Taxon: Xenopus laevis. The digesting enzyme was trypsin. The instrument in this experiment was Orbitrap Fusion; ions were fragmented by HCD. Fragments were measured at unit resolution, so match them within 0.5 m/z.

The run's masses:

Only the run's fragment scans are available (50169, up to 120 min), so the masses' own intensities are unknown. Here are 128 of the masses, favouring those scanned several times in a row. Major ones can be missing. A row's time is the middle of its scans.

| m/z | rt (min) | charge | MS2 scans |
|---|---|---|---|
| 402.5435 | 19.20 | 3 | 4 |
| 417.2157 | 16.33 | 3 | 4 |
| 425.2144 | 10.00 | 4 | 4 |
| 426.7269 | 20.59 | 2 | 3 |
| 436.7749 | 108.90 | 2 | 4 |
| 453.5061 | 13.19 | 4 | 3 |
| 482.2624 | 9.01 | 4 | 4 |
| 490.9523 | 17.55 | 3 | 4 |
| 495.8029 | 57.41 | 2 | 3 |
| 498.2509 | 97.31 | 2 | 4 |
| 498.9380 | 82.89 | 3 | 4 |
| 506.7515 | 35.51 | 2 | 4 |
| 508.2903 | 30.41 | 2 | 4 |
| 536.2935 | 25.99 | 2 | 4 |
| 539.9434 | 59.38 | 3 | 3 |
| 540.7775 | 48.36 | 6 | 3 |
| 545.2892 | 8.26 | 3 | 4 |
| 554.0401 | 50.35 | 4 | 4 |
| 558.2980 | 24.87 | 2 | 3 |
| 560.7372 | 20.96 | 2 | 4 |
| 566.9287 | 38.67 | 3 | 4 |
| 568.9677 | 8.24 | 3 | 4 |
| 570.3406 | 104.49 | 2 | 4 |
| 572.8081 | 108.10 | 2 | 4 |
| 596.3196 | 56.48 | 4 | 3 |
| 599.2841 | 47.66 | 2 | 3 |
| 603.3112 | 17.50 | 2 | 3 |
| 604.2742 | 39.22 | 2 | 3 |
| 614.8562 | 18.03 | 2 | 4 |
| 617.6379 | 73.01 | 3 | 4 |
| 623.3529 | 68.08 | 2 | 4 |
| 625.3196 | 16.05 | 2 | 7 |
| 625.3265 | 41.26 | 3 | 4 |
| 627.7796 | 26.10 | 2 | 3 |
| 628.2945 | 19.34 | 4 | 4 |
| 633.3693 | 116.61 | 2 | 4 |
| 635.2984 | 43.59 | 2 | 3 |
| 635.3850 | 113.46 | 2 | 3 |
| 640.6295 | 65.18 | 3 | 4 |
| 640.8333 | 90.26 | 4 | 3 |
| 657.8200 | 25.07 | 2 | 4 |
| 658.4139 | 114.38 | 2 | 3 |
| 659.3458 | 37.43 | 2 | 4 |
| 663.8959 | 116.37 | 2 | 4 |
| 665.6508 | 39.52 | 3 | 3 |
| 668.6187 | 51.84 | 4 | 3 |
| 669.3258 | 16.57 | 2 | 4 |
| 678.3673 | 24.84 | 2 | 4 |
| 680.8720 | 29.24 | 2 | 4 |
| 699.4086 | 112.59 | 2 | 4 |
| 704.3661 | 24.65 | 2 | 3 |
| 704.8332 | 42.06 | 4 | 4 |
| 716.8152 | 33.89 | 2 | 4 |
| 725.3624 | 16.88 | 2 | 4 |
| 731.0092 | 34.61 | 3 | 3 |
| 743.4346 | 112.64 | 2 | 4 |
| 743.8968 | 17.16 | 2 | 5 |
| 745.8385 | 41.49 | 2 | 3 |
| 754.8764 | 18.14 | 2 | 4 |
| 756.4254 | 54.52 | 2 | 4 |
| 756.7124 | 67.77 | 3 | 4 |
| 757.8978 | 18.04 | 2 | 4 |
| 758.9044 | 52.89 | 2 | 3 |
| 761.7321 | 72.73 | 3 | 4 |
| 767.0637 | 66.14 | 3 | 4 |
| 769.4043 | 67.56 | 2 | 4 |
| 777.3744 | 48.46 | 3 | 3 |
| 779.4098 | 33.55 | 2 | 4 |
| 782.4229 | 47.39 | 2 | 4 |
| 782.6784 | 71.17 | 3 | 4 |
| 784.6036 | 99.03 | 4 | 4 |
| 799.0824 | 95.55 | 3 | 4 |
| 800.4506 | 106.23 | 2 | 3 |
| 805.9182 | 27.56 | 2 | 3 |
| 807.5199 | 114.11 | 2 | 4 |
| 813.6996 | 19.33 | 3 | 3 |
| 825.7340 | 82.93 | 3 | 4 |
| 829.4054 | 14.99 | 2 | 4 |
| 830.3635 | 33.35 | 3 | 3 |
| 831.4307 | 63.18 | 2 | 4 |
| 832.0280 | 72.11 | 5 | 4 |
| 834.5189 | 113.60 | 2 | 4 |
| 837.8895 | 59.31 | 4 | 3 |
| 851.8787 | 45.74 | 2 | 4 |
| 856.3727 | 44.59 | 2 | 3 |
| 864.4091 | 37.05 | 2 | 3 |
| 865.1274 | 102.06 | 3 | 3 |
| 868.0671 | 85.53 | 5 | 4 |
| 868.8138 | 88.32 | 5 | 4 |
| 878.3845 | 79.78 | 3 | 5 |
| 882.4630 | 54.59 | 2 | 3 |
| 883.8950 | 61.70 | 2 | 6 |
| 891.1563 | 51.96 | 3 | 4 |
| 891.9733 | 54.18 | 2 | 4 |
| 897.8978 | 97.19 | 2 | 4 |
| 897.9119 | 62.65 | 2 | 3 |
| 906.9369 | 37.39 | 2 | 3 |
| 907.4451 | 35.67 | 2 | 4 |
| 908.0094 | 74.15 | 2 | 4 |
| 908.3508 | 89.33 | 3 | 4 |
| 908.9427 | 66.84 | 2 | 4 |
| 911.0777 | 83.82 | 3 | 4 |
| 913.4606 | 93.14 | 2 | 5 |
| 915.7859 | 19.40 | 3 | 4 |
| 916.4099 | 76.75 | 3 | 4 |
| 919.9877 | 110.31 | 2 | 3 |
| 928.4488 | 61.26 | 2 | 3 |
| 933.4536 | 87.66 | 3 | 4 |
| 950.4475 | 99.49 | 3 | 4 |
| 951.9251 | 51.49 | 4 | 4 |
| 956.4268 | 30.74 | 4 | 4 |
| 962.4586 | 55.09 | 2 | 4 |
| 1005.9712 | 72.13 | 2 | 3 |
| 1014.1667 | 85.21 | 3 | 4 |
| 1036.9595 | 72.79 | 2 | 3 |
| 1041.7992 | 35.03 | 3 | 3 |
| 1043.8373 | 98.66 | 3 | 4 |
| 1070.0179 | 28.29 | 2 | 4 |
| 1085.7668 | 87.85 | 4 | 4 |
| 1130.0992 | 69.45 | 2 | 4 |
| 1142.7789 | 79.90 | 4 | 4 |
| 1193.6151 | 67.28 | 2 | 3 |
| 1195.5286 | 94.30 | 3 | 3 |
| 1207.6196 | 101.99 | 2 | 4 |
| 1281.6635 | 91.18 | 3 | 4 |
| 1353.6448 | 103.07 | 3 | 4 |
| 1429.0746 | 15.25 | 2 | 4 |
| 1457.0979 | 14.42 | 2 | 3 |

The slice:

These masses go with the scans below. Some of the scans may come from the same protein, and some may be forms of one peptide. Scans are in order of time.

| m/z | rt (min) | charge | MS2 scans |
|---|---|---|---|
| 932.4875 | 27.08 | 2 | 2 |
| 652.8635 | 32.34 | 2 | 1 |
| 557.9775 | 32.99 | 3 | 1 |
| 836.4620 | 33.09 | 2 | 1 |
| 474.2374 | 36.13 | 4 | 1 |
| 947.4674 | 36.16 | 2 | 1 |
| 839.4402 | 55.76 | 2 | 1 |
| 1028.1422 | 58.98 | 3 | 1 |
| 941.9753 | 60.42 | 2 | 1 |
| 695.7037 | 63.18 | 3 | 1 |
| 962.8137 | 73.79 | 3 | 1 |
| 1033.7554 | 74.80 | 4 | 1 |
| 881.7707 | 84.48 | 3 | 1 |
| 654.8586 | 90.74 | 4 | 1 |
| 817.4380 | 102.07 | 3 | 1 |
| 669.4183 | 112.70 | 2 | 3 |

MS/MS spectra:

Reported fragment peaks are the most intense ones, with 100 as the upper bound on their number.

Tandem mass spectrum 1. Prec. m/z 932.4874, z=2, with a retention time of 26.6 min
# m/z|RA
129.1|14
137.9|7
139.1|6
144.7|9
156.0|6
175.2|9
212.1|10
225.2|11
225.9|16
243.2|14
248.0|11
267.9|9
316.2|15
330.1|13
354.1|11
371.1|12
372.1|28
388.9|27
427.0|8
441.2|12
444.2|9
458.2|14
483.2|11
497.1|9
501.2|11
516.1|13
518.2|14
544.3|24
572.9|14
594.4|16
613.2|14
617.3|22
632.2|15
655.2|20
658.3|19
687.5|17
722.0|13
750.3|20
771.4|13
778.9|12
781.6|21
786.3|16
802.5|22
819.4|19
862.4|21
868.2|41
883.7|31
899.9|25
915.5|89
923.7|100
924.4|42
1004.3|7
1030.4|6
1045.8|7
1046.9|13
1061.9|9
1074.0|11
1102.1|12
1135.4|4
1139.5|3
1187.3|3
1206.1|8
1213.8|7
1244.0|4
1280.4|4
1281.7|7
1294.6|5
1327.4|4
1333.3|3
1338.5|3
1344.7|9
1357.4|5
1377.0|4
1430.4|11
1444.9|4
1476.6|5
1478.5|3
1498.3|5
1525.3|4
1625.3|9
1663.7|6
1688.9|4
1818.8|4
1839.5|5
Candidate peptides: not identified

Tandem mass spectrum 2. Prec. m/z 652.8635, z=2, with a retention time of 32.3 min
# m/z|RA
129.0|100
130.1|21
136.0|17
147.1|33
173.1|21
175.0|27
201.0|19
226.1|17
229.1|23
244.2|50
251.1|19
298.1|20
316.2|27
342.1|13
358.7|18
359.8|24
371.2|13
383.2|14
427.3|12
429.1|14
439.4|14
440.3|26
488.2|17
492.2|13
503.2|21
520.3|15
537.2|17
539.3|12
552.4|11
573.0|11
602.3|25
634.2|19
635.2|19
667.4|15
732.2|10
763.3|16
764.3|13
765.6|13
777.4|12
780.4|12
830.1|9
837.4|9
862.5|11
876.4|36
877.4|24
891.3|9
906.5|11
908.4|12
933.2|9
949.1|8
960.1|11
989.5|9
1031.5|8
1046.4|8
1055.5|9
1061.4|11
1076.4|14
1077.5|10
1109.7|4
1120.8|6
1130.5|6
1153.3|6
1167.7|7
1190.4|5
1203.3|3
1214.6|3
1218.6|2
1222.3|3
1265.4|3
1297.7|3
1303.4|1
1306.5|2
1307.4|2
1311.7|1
Candidate peptides:
* LDSILEGHPVPK, probability 99%
Protein: Transketolase (tkt.L, Q6PAD4)
Labelled peaks: 129.0 [y1-H2O]; 147.1 [y1]; 201.0 [a2]; 226.1 [y2-H2O]; 229.1 [b2]; 244.2 [y2]; 298.1 [b3-H2O]; 316.2 [b3]; 429.1 [b4]; 440.3 [y4]; 763.3 [y7]; 837.4 [a8]; 876.4 [y8]; 877.4 [y8 isotope]; 989.5 [y9]; 1061.4 [b10]

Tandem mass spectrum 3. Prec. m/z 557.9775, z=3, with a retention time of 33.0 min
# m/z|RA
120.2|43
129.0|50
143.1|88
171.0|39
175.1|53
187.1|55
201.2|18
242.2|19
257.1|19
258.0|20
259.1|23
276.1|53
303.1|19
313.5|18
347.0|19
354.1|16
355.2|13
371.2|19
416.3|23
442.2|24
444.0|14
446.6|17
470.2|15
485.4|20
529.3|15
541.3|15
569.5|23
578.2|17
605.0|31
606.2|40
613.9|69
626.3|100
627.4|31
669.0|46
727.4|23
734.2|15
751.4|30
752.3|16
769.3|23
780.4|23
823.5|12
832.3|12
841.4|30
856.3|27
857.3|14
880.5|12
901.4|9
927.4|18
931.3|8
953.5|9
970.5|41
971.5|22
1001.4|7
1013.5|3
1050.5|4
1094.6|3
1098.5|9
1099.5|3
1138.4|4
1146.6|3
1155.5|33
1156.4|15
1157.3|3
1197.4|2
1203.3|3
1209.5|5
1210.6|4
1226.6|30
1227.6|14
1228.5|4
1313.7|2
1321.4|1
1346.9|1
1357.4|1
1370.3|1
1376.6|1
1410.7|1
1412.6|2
Candidate peptides:
* AVFQAGQENTPILKR, probability 99%
Protein: Sodium/potassium-transporting ATPase subunit alpha-1 (atp1a1, Q92123)
Labelled peaks: 120.2 [Imm-F]; 143.1 [a2]; 171.0 [b2]; 175.1 [y1]; 259.1 [b5^2+]; 303.1 [y2]; 416.3 [y3 or b8^2+]; 529.3 [y4]; 578.2 [y10^2+]; 613.9 [y11^2+]; 626.3 [y5]; 627.4 [y5 isotope]; 669.0 [y12-H2O^2+]; 727.4 [y6]; 751.4 [y13^2+]; 841.4 [y7]; 953.5 [y8-NH3]; 970.5 [y8]; 971.5 [y8 isotope]; 1098.5 [y9]; 1099.5 [y9 isotope]; 1155.5 [y10]; 1156.4 [y10 isotope]; 1209.5 [y11-NH3]; 1210.6 [y11-NH3 isotope]; 1226.6 [y11]; 1227.6 [y11 isotope]

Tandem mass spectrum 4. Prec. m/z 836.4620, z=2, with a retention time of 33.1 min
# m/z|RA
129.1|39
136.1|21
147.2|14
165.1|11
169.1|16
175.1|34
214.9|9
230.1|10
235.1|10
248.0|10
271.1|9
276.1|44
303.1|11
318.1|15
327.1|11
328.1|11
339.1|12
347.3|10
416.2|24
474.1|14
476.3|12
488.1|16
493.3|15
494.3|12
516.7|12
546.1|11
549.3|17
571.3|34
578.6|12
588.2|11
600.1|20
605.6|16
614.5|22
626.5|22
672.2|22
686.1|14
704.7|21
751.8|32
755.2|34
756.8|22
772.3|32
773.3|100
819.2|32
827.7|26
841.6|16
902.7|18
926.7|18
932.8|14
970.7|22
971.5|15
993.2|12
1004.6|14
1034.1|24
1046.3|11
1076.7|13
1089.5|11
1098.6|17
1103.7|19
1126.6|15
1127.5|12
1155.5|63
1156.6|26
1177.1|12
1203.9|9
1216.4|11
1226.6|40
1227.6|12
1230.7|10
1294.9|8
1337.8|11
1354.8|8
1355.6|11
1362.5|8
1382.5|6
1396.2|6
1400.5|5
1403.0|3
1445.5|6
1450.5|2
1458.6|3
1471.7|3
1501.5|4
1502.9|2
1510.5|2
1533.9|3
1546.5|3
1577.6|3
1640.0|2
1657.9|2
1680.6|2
Same neutral mass as scan 3, in a different charge state and at about the same time. The peaks in common include scan 3's y5, y7, y8, y9, y10, y10^2+, y11 and y13^2+.
Candidate peptides:
* AVFQAGQENTPILKR, probability 99%
Protein: Sodium/potassium-transporting ATPase subunit alpha-1 (atp1a1, Q92123)
Labelled peaks: 175.1 [y1]; 303.1 [y2]; 318.1 [b3]; 416.2 [y3]; 578.6 [y10^2+]; 626.5 [y5]; 751.8 [y13^2+]; 827.7 [prec-H2O^2+]; 841.6 [y7]; 970.7 [y8]; 971.5 [y8 isotope]; 1046.3 [b10]; 1098.6 [y9]; 1126.6 [b11-NH3]; 1127.5 [b11-NH3 isotope]; 1155.5 [y10]; 1156.6 [y10 isotope]; 1226.6 [y11]; 1227.6 [y11 isotope]; 1354.8 [y12]; 1501.5 [y13]

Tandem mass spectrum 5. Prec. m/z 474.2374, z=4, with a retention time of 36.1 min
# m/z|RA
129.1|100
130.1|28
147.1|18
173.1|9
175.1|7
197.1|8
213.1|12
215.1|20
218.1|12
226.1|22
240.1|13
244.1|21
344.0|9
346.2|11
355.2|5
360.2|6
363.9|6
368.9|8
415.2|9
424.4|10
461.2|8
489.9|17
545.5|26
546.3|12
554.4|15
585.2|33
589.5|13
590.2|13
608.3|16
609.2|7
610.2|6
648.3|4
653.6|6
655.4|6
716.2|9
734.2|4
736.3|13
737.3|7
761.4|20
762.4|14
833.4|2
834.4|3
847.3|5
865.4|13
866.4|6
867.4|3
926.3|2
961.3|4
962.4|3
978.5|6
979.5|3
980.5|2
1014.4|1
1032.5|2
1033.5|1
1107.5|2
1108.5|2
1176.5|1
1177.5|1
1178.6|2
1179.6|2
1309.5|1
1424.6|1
Candidate peptides:
* [Acetyl]-SDKPDMAEIEKFDKAK, probability 99%
Protein: Thymosin beta-4 (tmsb4, P18758)
Labelled peaks: 129.1 [y1-H2O]; 147.1 [y1]; 218.1 [y2]; 346.2 [y3]; 355.2 [b3-H2O]; 368.9 [y6^2+]; 461.2 [y4]; 489.9 [y8^2+]; 545.5 [y9-H2O^2+]; 554.4 [y9^2+]; 585.2 [b5]; 590.2 [y5-H2O or y10^2+]; 608.3 [y5]; 609.2 [y5 isotope]; 655.4 [y11^2+]; 716.2 [b6]; 736.3 [y6]; 737.3 [y6 isotope]; 761.4 [y13^2+]; 847.3 [y7-H2O]; 865.4 [y7]; 866.4 [y7 isotope]; 978.5 [y8]; 979.5 [y8 isotope]; 1107.5 [y9]; 1108.5 [y9 isotope]; 1178.6 [y10]; 1179.6 [y10 isotope]; 1424.6 [y12]

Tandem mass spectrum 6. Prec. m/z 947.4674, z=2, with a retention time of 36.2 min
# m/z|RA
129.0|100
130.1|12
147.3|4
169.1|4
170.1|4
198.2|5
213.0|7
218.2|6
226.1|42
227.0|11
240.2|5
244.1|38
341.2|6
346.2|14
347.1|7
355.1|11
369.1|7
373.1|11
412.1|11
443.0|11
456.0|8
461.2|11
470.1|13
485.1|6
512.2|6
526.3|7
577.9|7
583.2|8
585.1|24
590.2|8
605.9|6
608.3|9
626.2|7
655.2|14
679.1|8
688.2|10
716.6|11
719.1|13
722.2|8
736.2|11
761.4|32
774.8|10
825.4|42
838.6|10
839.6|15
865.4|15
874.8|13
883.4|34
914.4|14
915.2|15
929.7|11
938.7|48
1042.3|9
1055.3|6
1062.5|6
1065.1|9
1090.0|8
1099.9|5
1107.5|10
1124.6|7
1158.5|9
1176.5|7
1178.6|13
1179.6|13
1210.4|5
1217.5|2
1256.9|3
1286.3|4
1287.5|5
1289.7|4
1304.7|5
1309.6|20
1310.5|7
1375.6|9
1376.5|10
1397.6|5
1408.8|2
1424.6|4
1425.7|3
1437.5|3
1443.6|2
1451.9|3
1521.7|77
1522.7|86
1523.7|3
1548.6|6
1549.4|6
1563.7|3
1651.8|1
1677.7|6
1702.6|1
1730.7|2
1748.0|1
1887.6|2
The same neutral mass as scan 5, at another charge and at about the same time. Recurring here: scan 5's y4, y5, y7, y9, y10, y11^2+, y12 and y13^2+.
Candidate peptides:
* [Acetyl]-SDKPDMAEIEKFDKAK, probability 99%
Protein: Thymosin beta-4 (tmsb4, P18758)
Labelled peaks: 129.0 [y1-H2O]; 147.3 [y1]; 218.2 [y2]; 346.2 [y3]; 355.1 [b3-H2O]; 373.1 [b3]; 461.2 [y4]; 470.1 [b4]; 585.1 [b5]; 590.2 [y5-H2O or y10^2+]; 608.3 [y5]; 655.2 [y11^2+]; 688.2 [a6]; 761.4 [y13^2+]; 774.8 [b13^2+]; 825.4 [y14^2+]; 865.4 [y7]; 883.4 [y15^2+]; 938.7 [prec-H2O^2+]; 1107.5 [y9]; 1158.5 [b10]; 1178.6 [y10]; 1309.6 [y11]; 1310.5 [y11 isotope]; 1424.6 [y12]; 1425.7 [y12 isotope]; 1521.7 [y13]; 1522.7 [y13 isotope]; 1548.6 [b13]; 1730.7 [b15-NH3]

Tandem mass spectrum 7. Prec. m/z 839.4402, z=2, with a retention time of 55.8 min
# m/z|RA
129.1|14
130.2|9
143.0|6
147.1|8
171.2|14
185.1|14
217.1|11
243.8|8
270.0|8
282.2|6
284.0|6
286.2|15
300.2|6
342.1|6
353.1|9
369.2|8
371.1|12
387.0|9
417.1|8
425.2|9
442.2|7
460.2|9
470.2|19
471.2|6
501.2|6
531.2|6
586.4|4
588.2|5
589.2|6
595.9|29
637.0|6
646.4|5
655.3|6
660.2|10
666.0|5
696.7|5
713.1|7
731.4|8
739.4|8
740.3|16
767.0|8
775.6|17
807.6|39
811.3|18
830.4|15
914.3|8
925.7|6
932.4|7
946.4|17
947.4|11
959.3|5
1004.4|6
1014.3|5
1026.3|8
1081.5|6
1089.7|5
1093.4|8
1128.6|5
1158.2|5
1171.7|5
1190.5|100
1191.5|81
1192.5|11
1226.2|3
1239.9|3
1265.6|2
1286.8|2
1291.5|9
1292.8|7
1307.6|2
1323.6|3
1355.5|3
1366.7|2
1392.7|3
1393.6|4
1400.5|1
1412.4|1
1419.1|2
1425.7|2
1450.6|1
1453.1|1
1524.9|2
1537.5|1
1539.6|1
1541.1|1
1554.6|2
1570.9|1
Candidate peptides:
* VADTTPFGTQAEVTLK, probability 99%
Protein: a variant or close relative of carbonyl reductase (NADPH) (cbr1.L, A0A1L8HCF0)
Labelled peaks: 129.1 [y1-H2O]; 143.0 [a2]; 147.1 [y1]; 171.2 [b2]; 286.2 [b3]; 369.2 [b4-H2O]; 387.0 [b4]; 442.2 [y4-H2O]; 460.2 [y4]; 470.2 [b5-H2O]; 471.2 [b5-H2O isotope]; 589.2 [y5]; 595.9 [y11^2+]; 646.4 [y12^2+]; 660.2 [y6]; 696.7 [y13^2+]; 830.4 [prec-H2O^2+]; 946.4 [y9]; 947.4 [y9 isotope]; 1093.4 [y10]; 1190.5 [y11]; 1191.5 [y11 isotope]; 1291.5 [y12]; 1392.7 [y13]; 1400.5 [b14-H2O]

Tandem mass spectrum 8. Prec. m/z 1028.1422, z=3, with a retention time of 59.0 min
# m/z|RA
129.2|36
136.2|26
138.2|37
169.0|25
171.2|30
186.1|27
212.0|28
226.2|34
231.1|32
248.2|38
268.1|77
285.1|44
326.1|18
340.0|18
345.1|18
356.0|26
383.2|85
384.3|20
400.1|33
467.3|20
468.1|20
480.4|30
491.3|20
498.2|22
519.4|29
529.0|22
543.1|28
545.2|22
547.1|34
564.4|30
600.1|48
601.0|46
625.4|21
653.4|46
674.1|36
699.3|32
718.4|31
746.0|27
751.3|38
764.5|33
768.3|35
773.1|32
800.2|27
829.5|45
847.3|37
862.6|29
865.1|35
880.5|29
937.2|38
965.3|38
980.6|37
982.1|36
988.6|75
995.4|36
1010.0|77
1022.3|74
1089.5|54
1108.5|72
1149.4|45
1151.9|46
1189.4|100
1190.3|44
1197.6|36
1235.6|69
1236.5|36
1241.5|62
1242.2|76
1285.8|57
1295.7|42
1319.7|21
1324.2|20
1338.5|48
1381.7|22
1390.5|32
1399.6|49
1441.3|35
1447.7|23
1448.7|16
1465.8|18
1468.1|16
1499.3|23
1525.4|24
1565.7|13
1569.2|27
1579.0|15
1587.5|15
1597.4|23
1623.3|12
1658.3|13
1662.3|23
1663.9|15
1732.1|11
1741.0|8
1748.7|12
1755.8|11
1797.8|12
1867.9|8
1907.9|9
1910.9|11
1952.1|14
Candidate peptides:
* QGVDLSANQDEESDQETFQLEINKDTK via the M+1 peak, probability 70%
* QGVDLSANQDEESDQETFQ[Deamidated]LEINKDTK, probability 10%
* QGVDLSAN[Deamidated]QDEESDQETFQLEINKDTK, probability 5%
* QGVDLSANQDEESDQ[Deamidated]ETFQLEINKDTK, probability 5%
Protein: Fascin (FSCN1, Q6AZJ6)
Labelled peaks for the leading candidate: 169.0 [b2-NH3]; 186.1 [b2]; 248.2 [y2]; 285.1 [b3]; 345.1 [y3-H2O]; 400.1 [b4]; 491.3 [y4]; 600.1 [b6]; 718.4 [y6]; 847.3 [y7]; 988.6 [b18-H2O^2+]; 1149.4 [y19^2+]; 1235.6 [y10]; 1236.5 [y10 isotope]; 1241.5 [y21^2+]; 1319.7 [y11-NH3]; 1447.7 [y12-H2O]; 1465.8 [y12]; 1468.1 [b26^2+ or y26-H2O^2+]; 1907.9 [y16-NH3]

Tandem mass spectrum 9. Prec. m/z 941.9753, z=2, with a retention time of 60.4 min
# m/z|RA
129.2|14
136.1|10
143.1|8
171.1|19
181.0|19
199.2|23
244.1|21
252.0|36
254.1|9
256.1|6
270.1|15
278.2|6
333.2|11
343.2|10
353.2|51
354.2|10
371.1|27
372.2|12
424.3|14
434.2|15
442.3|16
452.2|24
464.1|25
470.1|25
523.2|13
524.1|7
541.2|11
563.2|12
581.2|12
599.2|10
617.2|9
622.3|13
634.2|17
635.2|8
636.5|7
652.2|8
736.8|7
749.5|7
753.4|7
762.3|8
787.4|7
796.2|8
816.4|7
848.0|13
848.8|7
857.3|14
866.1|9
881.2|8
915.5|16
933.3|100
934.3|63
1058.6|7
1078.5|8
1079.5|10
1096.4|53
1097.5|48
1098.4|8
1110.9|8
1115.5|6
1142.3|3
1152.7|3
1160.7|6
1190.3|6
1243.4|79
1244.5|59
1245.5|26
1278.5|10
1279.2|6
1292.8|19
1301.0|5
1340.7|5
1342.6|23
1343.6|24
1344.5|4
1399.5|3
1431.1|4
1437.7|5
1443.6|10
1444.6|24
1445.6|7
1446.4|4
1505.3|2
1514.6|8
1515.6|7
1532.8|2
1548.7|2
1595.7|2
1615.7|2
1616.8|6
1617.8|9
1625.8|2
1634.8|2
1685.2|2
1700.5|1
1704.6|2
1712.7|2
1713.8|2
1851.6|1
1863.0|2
Candidate peptides:
* AVPTATVFYPSDAVSTEK, probability 98%
Protein: Transketolase (tkt.L, Q6PAD4)
Labelled peaks: 136.1 [Imm-Y]; 143.1 [a2]; 171.1 [b2]; 464.1 [y4]; 523.2 [b6-H2O]; 541.2 [b6]; 563.2 [y5]; 617.2 [y6-NH3]; 622.3 [b7-H2O]; 634.2 [y6]; 635.2 [y6 isotope]; 787.4 [b8]; 848.0 [y16-H2O^2+]; 933.3 [y9]; 934.3 [y9 isotope]; 1078.5 [y10-H2O]; 1096.4 [y10]; 1243.4 [y11]; 1244.5 [y11 isotope]; 1342.6 [y12]; 1343.6 [y12 isotope]; 1443.6 [y13]; 1514.6 [y14]; 1515.6 [y14 isotope]; 1615.7 [y15]; 1712.7 [y16]; 1713.8 [y16 isotope]

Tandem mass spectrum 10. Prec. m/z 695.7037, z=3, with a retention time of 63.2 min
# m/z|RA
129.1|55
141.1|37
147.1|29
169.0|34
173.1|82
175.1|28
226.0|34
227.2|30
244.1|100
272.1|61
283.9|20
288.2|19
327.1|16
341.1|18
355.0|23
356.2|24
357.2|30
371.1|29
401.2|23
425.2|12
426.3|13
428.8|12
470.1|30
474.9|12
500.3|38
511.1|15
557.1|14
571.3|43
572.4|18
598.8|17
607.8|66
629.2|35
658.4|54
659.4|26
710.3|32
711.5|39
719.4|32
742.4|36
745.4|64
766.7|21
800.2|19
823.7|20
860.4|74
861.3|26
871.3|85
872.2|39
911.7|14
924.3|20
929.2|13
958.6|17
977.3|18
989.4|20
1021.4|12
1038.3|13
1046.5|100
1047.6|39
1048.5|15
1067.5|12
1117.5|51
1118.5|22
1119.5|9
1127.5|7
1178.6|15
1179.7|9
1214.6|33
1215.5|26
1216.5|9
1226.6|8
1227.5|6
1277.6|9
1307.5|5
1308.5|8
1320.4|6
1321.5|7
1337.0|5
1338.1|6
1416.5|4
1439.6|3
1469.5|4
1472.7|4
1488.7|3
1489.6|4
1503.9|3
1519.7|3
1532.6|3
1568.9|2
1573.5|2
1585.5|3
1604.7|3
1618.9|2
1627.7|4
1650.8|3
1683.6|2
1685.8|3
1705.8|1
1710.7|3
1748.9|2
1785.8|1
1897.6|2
Candidate peptides:
* KQVWSLEPAGEDSSAVLLR, probability 99%
Protein: Fascin (FSCN1, Q6AZJ6)
Labelled peaks: 129.1 [b2^2+]; 175.1 [y1]; 272.1 [b4^2+]; 288.2 [y2]; 356.2 [b3]; 401.2 [y3]; 500.3 [y4]; 571.3 [y5]; 572.4 [y5 isotope]; 598.8 [y12-H2O^2+]; 607.8 [y12^2+]; 629.2 [b5]; 658.4 [y6]; 659.4 [y6 isotope]; 742.4 [b6]; 745.4 [y7]; 860.4 [y8]; 861.3 [y8 isotope]; 871.3 [b7]; 872.2 [b7 isotope]; 989.4 [y9]; 1046.5 [y10]; 1047.6 [y10 isotope]; 1117.5 [y11]; 1118.5 [y11 isotope]; 1214.6 [y12]; 1215.5 [y12 isotope]; 1439.6 [y14-NH3]

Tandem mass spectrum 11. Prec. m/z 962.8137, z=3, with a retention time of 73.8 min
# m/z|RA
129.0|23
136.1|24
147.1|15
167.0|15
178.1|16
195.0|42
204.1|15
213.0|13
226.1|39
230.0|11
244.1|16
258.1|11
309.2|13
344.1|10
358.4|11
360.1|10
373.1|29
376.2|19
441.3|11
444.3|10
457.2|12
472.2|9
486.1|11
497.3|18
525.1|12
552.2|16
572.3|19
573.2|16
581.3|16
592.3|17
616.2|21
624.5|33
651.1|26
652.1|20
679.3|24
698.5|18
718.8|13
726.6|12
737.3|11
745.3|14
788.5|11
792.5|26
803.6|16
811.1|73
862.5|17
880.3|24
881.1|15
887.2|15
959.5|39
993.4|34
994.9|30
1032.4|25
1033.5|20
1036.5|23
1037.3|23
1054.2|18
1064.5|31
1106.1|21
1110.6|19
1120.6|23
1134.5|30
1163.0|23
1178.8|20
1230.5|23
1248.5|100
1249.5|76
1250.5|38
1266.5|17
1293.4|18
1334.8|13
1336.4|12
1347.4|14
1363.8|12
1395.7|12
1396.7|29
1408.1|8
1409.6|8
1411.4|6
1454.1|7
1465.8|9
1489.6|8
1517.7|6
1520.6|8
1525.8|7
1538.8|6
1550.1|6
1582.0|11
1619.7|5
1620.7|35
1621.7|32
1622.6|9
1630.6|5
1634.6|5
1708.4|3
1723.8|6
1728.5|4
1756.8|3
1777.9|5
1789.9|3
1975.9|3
Candidate peptides:
* GHNGWVTQIATTPQFPDMILSSSRDK, probability 99%
Protein: Small ribosomal subunit protein RACK1 (rack1.L, Q8AVP6)
Labelled peaks: 129.0 [y1-H2O]; 147.1 [y1]; 167.0 [a2]; 195.0 [b2]; 309.2 [b3]; 497.3 [b9^2+]; 552.2 [b5]; 592.3 [y5]; 651.1 [b6]; 679.3 [y6]; 698.5 [y12^2+]; 737.3 [b14-H2O^2+]; 792.5 [y7]; 811.1 [y14^2+]; 880.3 [b8]; 881.1 [b8 isotope]; 993.4 [b9]; 994.9 [y18-H2O^2+]; 1036.5 [y9]; 1064.5 [b10]; 1134.5 [y10-NH3]; 1230.5 [y11-H2O]; 1248.5 [y11]; 1249.5 [y11 isotope]; 1266.5 [b12]; 1395.7 [y12]; 1620.7 [y14]; 1621.7 [y14 isotope]

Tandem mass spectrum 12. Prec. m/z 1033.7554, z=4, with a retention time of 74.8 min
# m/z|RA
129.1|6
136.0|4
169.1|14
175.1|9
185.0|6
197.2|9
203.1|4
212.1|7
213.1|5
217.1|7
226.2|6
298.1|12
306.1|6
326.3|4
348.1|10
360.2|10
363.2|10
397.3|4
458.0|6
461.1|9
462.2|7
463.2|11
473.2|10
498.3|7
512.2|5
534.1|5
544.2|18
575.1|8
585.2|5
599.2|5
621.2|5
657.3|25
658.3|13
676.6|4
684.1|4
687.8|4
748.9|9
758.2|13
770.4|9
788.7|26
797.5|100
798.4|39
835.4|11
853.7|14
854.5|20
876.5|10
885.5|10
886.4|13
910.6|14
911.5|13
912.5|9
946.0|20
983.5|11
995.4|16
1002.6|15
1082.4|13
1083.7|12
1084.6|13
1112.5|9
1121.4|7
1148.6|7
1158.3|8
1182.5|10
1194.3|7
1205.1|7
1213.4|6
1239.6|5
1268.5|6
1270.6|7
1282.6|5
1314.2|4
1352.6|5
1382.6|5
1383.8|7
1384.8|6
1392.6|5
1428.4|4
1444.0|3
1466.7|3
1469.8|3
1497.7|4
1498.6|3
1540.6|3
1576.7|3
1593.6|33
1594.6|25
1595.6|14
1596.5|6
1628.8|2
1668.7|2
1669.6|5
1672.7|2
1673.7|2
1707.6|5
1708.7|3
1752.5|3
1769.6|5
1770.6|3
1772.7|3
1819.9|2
Candidate peptides:
* TDMAGPNAPKSPDEGAETPVYLALLPNNADSPHGELVSEK, probability 99%
Protein: a variant or close relative of carbonyl reductase (NADPH) (cbr1.L, A0A1L8HCF0)
Labelled peaks: 129.1 [y1-H2O]; 136.0 [Imm-Y]; 217.1 [b2]; 348.1 [b3]; 363.2 [y3]; 498.3 [y9^2+]; 575.1 [y5 or b12-H2O^2+]; 599.2 [y11^2+]; 748.9 [y14^2+]; 758.2 [b8]; 770.4 [b16^2+]; 797.5 [y15^2+]; 876.5 [b18-H2O^2+]; 885.5 [b18^2+]; 910.6 [y17^2+]; 946.0 [y18^2+]; 983.5 [b20^2+ or b10]; 995.4 [y9]; 1002.6 [y19^2+]; 1082.4 [y10]; 1112.5 [b22-H2O^2+]; 1121.4 [b22^2+]; 1182.5 [y22^2+]; 1268.5 [y12]; 1282.6 [b13]; 1382.6 [y13]; 1576.7 [y15-NH3]; 1593.6 [y15]; 1594.6 [y15 isotope]; 1668.7 [b17]; 1769.6 [b18]; 1770.6 [b18 isotope]

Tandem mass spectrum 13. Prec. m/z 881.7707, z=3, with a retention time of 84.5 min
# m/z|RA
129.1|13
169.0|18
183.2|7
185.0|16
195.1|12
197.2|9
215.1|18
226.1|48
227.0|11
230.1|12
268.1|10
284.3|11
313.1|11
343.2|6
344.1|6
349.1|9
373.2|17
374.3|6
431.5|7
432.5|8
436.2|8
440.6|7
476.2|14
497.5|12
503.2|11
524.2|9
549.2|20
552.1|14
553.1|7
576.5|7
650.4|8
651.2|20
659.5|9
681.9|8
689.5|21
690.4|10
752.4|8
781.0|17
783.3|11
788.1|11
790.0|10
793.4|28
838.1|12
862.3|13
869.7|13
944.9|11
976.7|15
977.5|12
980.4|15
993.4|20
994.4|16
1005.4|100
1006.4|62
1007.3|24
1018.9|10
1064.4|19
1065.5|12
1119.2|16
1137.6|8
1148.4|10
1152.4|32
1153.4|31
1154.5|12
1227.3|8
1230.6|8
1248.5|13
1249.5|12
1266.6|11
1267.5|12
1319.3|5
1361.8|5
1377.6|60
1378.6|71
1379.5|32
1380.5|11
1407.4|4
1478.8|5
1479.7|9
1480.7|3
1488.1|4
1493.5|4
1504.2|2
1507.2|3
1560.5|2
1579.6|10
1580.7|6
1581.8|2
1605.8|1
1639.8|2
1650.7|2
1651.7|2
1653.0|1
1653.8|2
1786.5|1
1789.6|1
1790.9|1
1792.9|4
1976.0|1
Against scan 11, this peptide measures about 243.13 Da lighter. Shared peaks include scan 11's b5, b6, b9, b10 and b12. Moved by the same mass: that scan's y5 to 349.1 (y3 here), y6 to 436.2 (y4 here), y7 to 549.2 (y5 here), y9 to 793.4 (y7 here), y11 to 1005.4 (y9 here).
Candidate peptides:
* GHNGWVTQIATTPQFPDMILSSSR, probability 99%
Protein: Small ribosomal subunit protein RACK1 (rack1.L, Q8AVP6)
Labelled peaks: 349.1 [y3]; 436.2 [y4]; 440.6 [b8^2+]; 503.2 [y9^2+]; 549.2 [y5]; 552.1 [b5]; 651.2 [b6]; 689.5 [y12^2+]; 752.4 [b7]; 793.4 [y7]; 862.3 [b8-H2O]; 993.4 [b9]; 994.4 [b9 isotope]; 1005.4 [y9]; 1006.4 [y9 isotope]; 1064.4 [b10]; 1065.5 [b10 isotope]; 1148.4 [b11-NH3 or b21^2+]; 1152.4 [y10]; 1248.5 [b12-H2O]; 1249.5 [b12-H2O isotope]; 1266.6 [b12]; 1377.6 [y12]; 1478.8 [y13]; 1579.6 [y14]; 1580.7 [y14 isotope]; 1650.7 [y15]; 1651.7 [y15 isotope]

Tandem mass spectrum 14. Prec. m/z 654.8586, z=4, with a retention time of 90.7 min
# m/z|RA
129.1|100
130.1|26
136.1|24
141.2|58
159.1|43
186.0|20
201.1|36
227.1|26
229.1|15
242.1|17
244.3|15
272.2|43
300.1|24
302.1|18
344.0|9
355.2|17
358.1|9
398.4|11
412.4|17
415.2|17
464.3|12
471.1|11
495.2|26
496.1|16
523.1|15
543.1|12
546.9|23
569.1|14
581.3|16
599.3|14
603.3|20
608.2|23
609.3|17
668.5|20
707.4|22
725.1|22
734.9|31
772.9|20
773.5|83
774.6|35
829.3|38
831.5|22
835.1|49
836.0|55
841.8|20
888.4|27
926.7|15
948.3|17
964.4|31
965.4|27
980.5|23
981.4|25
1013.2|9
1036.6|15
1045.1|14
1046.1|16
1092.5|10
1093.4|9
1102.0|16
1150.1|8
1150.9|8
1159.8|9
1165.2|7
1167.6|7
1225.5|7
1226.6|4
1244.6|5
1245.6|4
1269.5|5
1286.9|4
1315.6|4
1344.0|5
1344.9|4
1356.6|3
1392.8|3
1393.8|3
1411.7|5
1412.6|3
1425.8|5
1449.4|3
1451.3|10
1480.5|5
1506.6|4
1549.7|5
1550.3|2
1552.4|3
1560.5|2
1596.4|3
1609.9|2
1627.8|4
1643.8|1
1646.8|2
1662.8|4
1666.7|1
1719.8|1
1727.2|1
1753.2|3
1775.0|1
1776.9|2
Candidate peptides:
* IWDLEGKIIVDELKQEVISSSSK, probability 99%
Protein: Small ribosomal subunit protein RACK1 (rack1.L, Q8AVP6)
Labelled peaks: 129.1 [y1-H2O]; 159.1 [Imm-W]; 272.2 [a2]; 300.1 [b2]; 415.2 [b3]; 495.2 [y5]; 546.9 [y10^2+]; 603.3 [y11^2+]; 608.2 [y6]; 707.4 [y7]; 734.9 [y20^3+]; 773.5 [y21^3+]; 831.5 [y15^2+]; 835.1 [y22^3+]; 836.0 [y8]; 888.4 [y16^2+]; 964.4 [y9]; 980.5 [y18^2+]; 1045.1 [y19^2+]; 1092.5 [y10]; 1102.0 [y20^2+]; 1150.1 [y21-H2O^2+]; 1167.6 [b10]; 1411.7 [b12]; 1412.6 [b12 isotope]; 1775.0 [y16]

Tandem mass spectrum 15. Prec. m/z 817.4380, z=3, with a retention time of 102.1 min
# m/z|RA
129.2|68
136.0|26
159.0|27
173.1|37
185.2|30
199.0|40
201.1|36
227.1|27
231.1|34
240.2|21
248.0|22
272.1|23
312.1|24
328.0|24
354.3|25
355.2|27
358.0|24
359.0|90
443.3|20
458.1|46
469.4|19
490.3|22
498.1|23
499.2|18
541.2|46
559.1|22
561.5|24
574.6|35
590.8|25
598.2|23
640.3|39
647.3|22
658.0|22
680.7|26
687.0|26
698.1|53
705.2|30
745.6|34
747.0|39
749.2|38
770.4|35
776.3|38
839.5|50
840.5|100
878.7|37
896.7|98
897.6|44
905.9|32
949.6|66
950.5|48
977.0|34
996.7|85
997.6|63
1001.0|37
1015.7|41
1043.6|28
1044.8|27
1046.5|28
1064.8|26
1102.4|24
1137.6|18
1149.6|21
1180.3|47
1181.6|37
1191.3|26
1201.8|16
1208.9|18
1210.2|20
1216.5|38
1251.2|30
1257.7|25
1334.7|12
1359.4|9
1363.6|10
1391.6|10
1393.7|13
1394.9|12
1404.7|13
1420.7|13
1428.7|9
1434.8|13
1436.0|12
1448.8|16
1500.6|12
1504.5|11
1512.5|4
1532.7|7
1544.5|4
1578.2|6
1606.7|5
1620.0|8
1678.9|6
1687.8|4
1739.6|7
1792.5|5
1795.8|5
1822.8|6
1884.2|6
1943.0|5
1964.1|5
Candidate peptides:
* DDQVTVIGAGVTLHEALAAAEQLK via the M+1 peak, probability 99%
Protein: Transketolase (tkt.L, Q6PAD4)
Labelled peaks: 231.1 [b2]; 359.0 [b3]; 458.1 [b4]; 541.2 [y16^3+ or b5-H2O]; 559.1 [b5]; 590.8 [y11^2+]; 598.2 [y18^3+]; 640.3 [b6-H2O]; 647.3 [y12^2+]; 658.0 [b6]; 698.1 [y13^2+]; 747.0 [y14^2+]; 776.3 [y15^2+]; 840.5 [y17^2+]; 896.7 [y18^2+]; 996.7 [y20^2+]; 1043.6 [y10]; 1046.5 [y21^2+]; 1180.3 [y11]; 1532.7 [y15-H2O]; 1606.7 [b16]; 1678.9 [y17]

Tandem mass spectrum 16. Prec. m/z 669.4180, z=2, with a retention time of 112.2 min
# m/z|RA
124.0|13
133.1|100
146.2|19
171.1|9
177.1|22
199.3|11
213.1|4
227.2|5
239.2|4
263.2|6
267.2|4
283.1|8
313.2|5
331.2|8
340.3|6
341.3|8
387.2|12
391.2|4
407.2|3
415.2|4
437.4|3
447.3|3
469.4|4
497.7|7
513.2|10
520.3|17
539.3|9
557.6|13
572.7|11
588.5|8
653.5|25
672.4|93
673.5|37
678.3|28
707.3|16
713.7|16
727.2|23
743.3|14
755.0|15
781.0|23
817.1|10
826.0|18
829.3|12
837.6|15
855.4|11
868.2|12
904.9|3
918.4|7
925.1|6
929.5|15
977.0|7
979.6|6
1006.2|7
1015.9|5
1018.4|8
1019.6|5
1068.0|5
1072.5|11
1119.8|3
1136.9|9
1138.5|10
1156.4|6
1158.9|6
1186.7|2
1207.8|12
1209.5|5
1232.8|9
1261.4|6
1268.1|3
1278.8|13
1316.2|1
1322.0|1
Candidate peptides: unassigned

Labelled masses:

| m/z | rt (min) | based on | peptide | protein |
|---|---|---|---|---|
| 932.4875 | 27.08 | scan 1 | no label | - |
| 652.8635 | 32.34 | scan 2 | LDSILEGHPVPK | tkt.L |
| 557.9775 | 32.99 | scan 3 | AVFQAGQENTPILKR | atp1a1 |
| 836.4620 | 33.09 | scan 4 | AVFQAGQENTPILKR | atp1a1 |
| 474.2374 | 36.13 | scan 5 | [Acetyl]-SDKPDMAEIEKFDKAK | tmsb4 |
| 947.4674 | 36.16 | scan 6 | [Acetyl]-SDKPDMAEIEKFDKAK | tmsb4 |
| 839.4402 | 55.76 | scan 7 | VADTTPFGTQAEVTLK | a variant or close relative of cbr1.L |
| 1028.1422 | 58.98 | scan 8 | QGVDLSANQDEESDQETFQLEINKDTK via the M+1 peak (uncertain) | FSCN1 |
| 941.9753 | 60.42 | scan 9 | AVPTATVFYPSDAVSTEK | tkt.L |
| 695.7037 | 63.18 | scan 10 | KQVWSLEPAGEDSSAVLLR | FSCN1 |
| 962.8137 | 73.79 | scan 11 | GHNGWVTQIATTPQFPDMILSSSRDK | rack1.L |
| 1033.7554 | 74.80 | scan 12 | TDMAGPNAPKSPDEGAETPVYLALLPNNADSPHGELVSEK | a variant or close relative of cbr1.L |
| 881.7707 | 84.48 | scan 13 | GHNGWVTQIATTPQFPDMILSSSR | rack1.L |
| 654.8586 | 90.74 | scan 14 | IWDLEGKIIVDELKQEVISSSSK | rack1.L |
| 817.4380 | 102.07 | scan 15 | DDQVTVIGAGVTLHEALAAAEQLK via the M+1 peak | tkt.L |
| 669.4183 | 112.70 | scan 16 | no label | - |

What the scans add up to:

- Scans 2, 9 and 15: 3 peptides of Transketolase (tkt.L, Q6PAD4). These scans cover residues 103-114, 439-456 and 500-523 of its 627 residues.
- Scans 7 and 12: 2 peptides of carbonyl reductase (NADPH) (cbr1.L, A0A1L8HCF0) or of its close relatives.
- Scans 8 and 10: 2 peptides of Fascin (FSCN1, Q6AZJ6). These scans cover residues 55-73 and 286-312 of its 502 residues.
- Scans 11, 13 and 14: 3 peptides of Small ribosomal subunit protein RACK1 (rack1.L, Q8AVP6). These scans cover residues 13-38 and 258-280 of its 317 residues.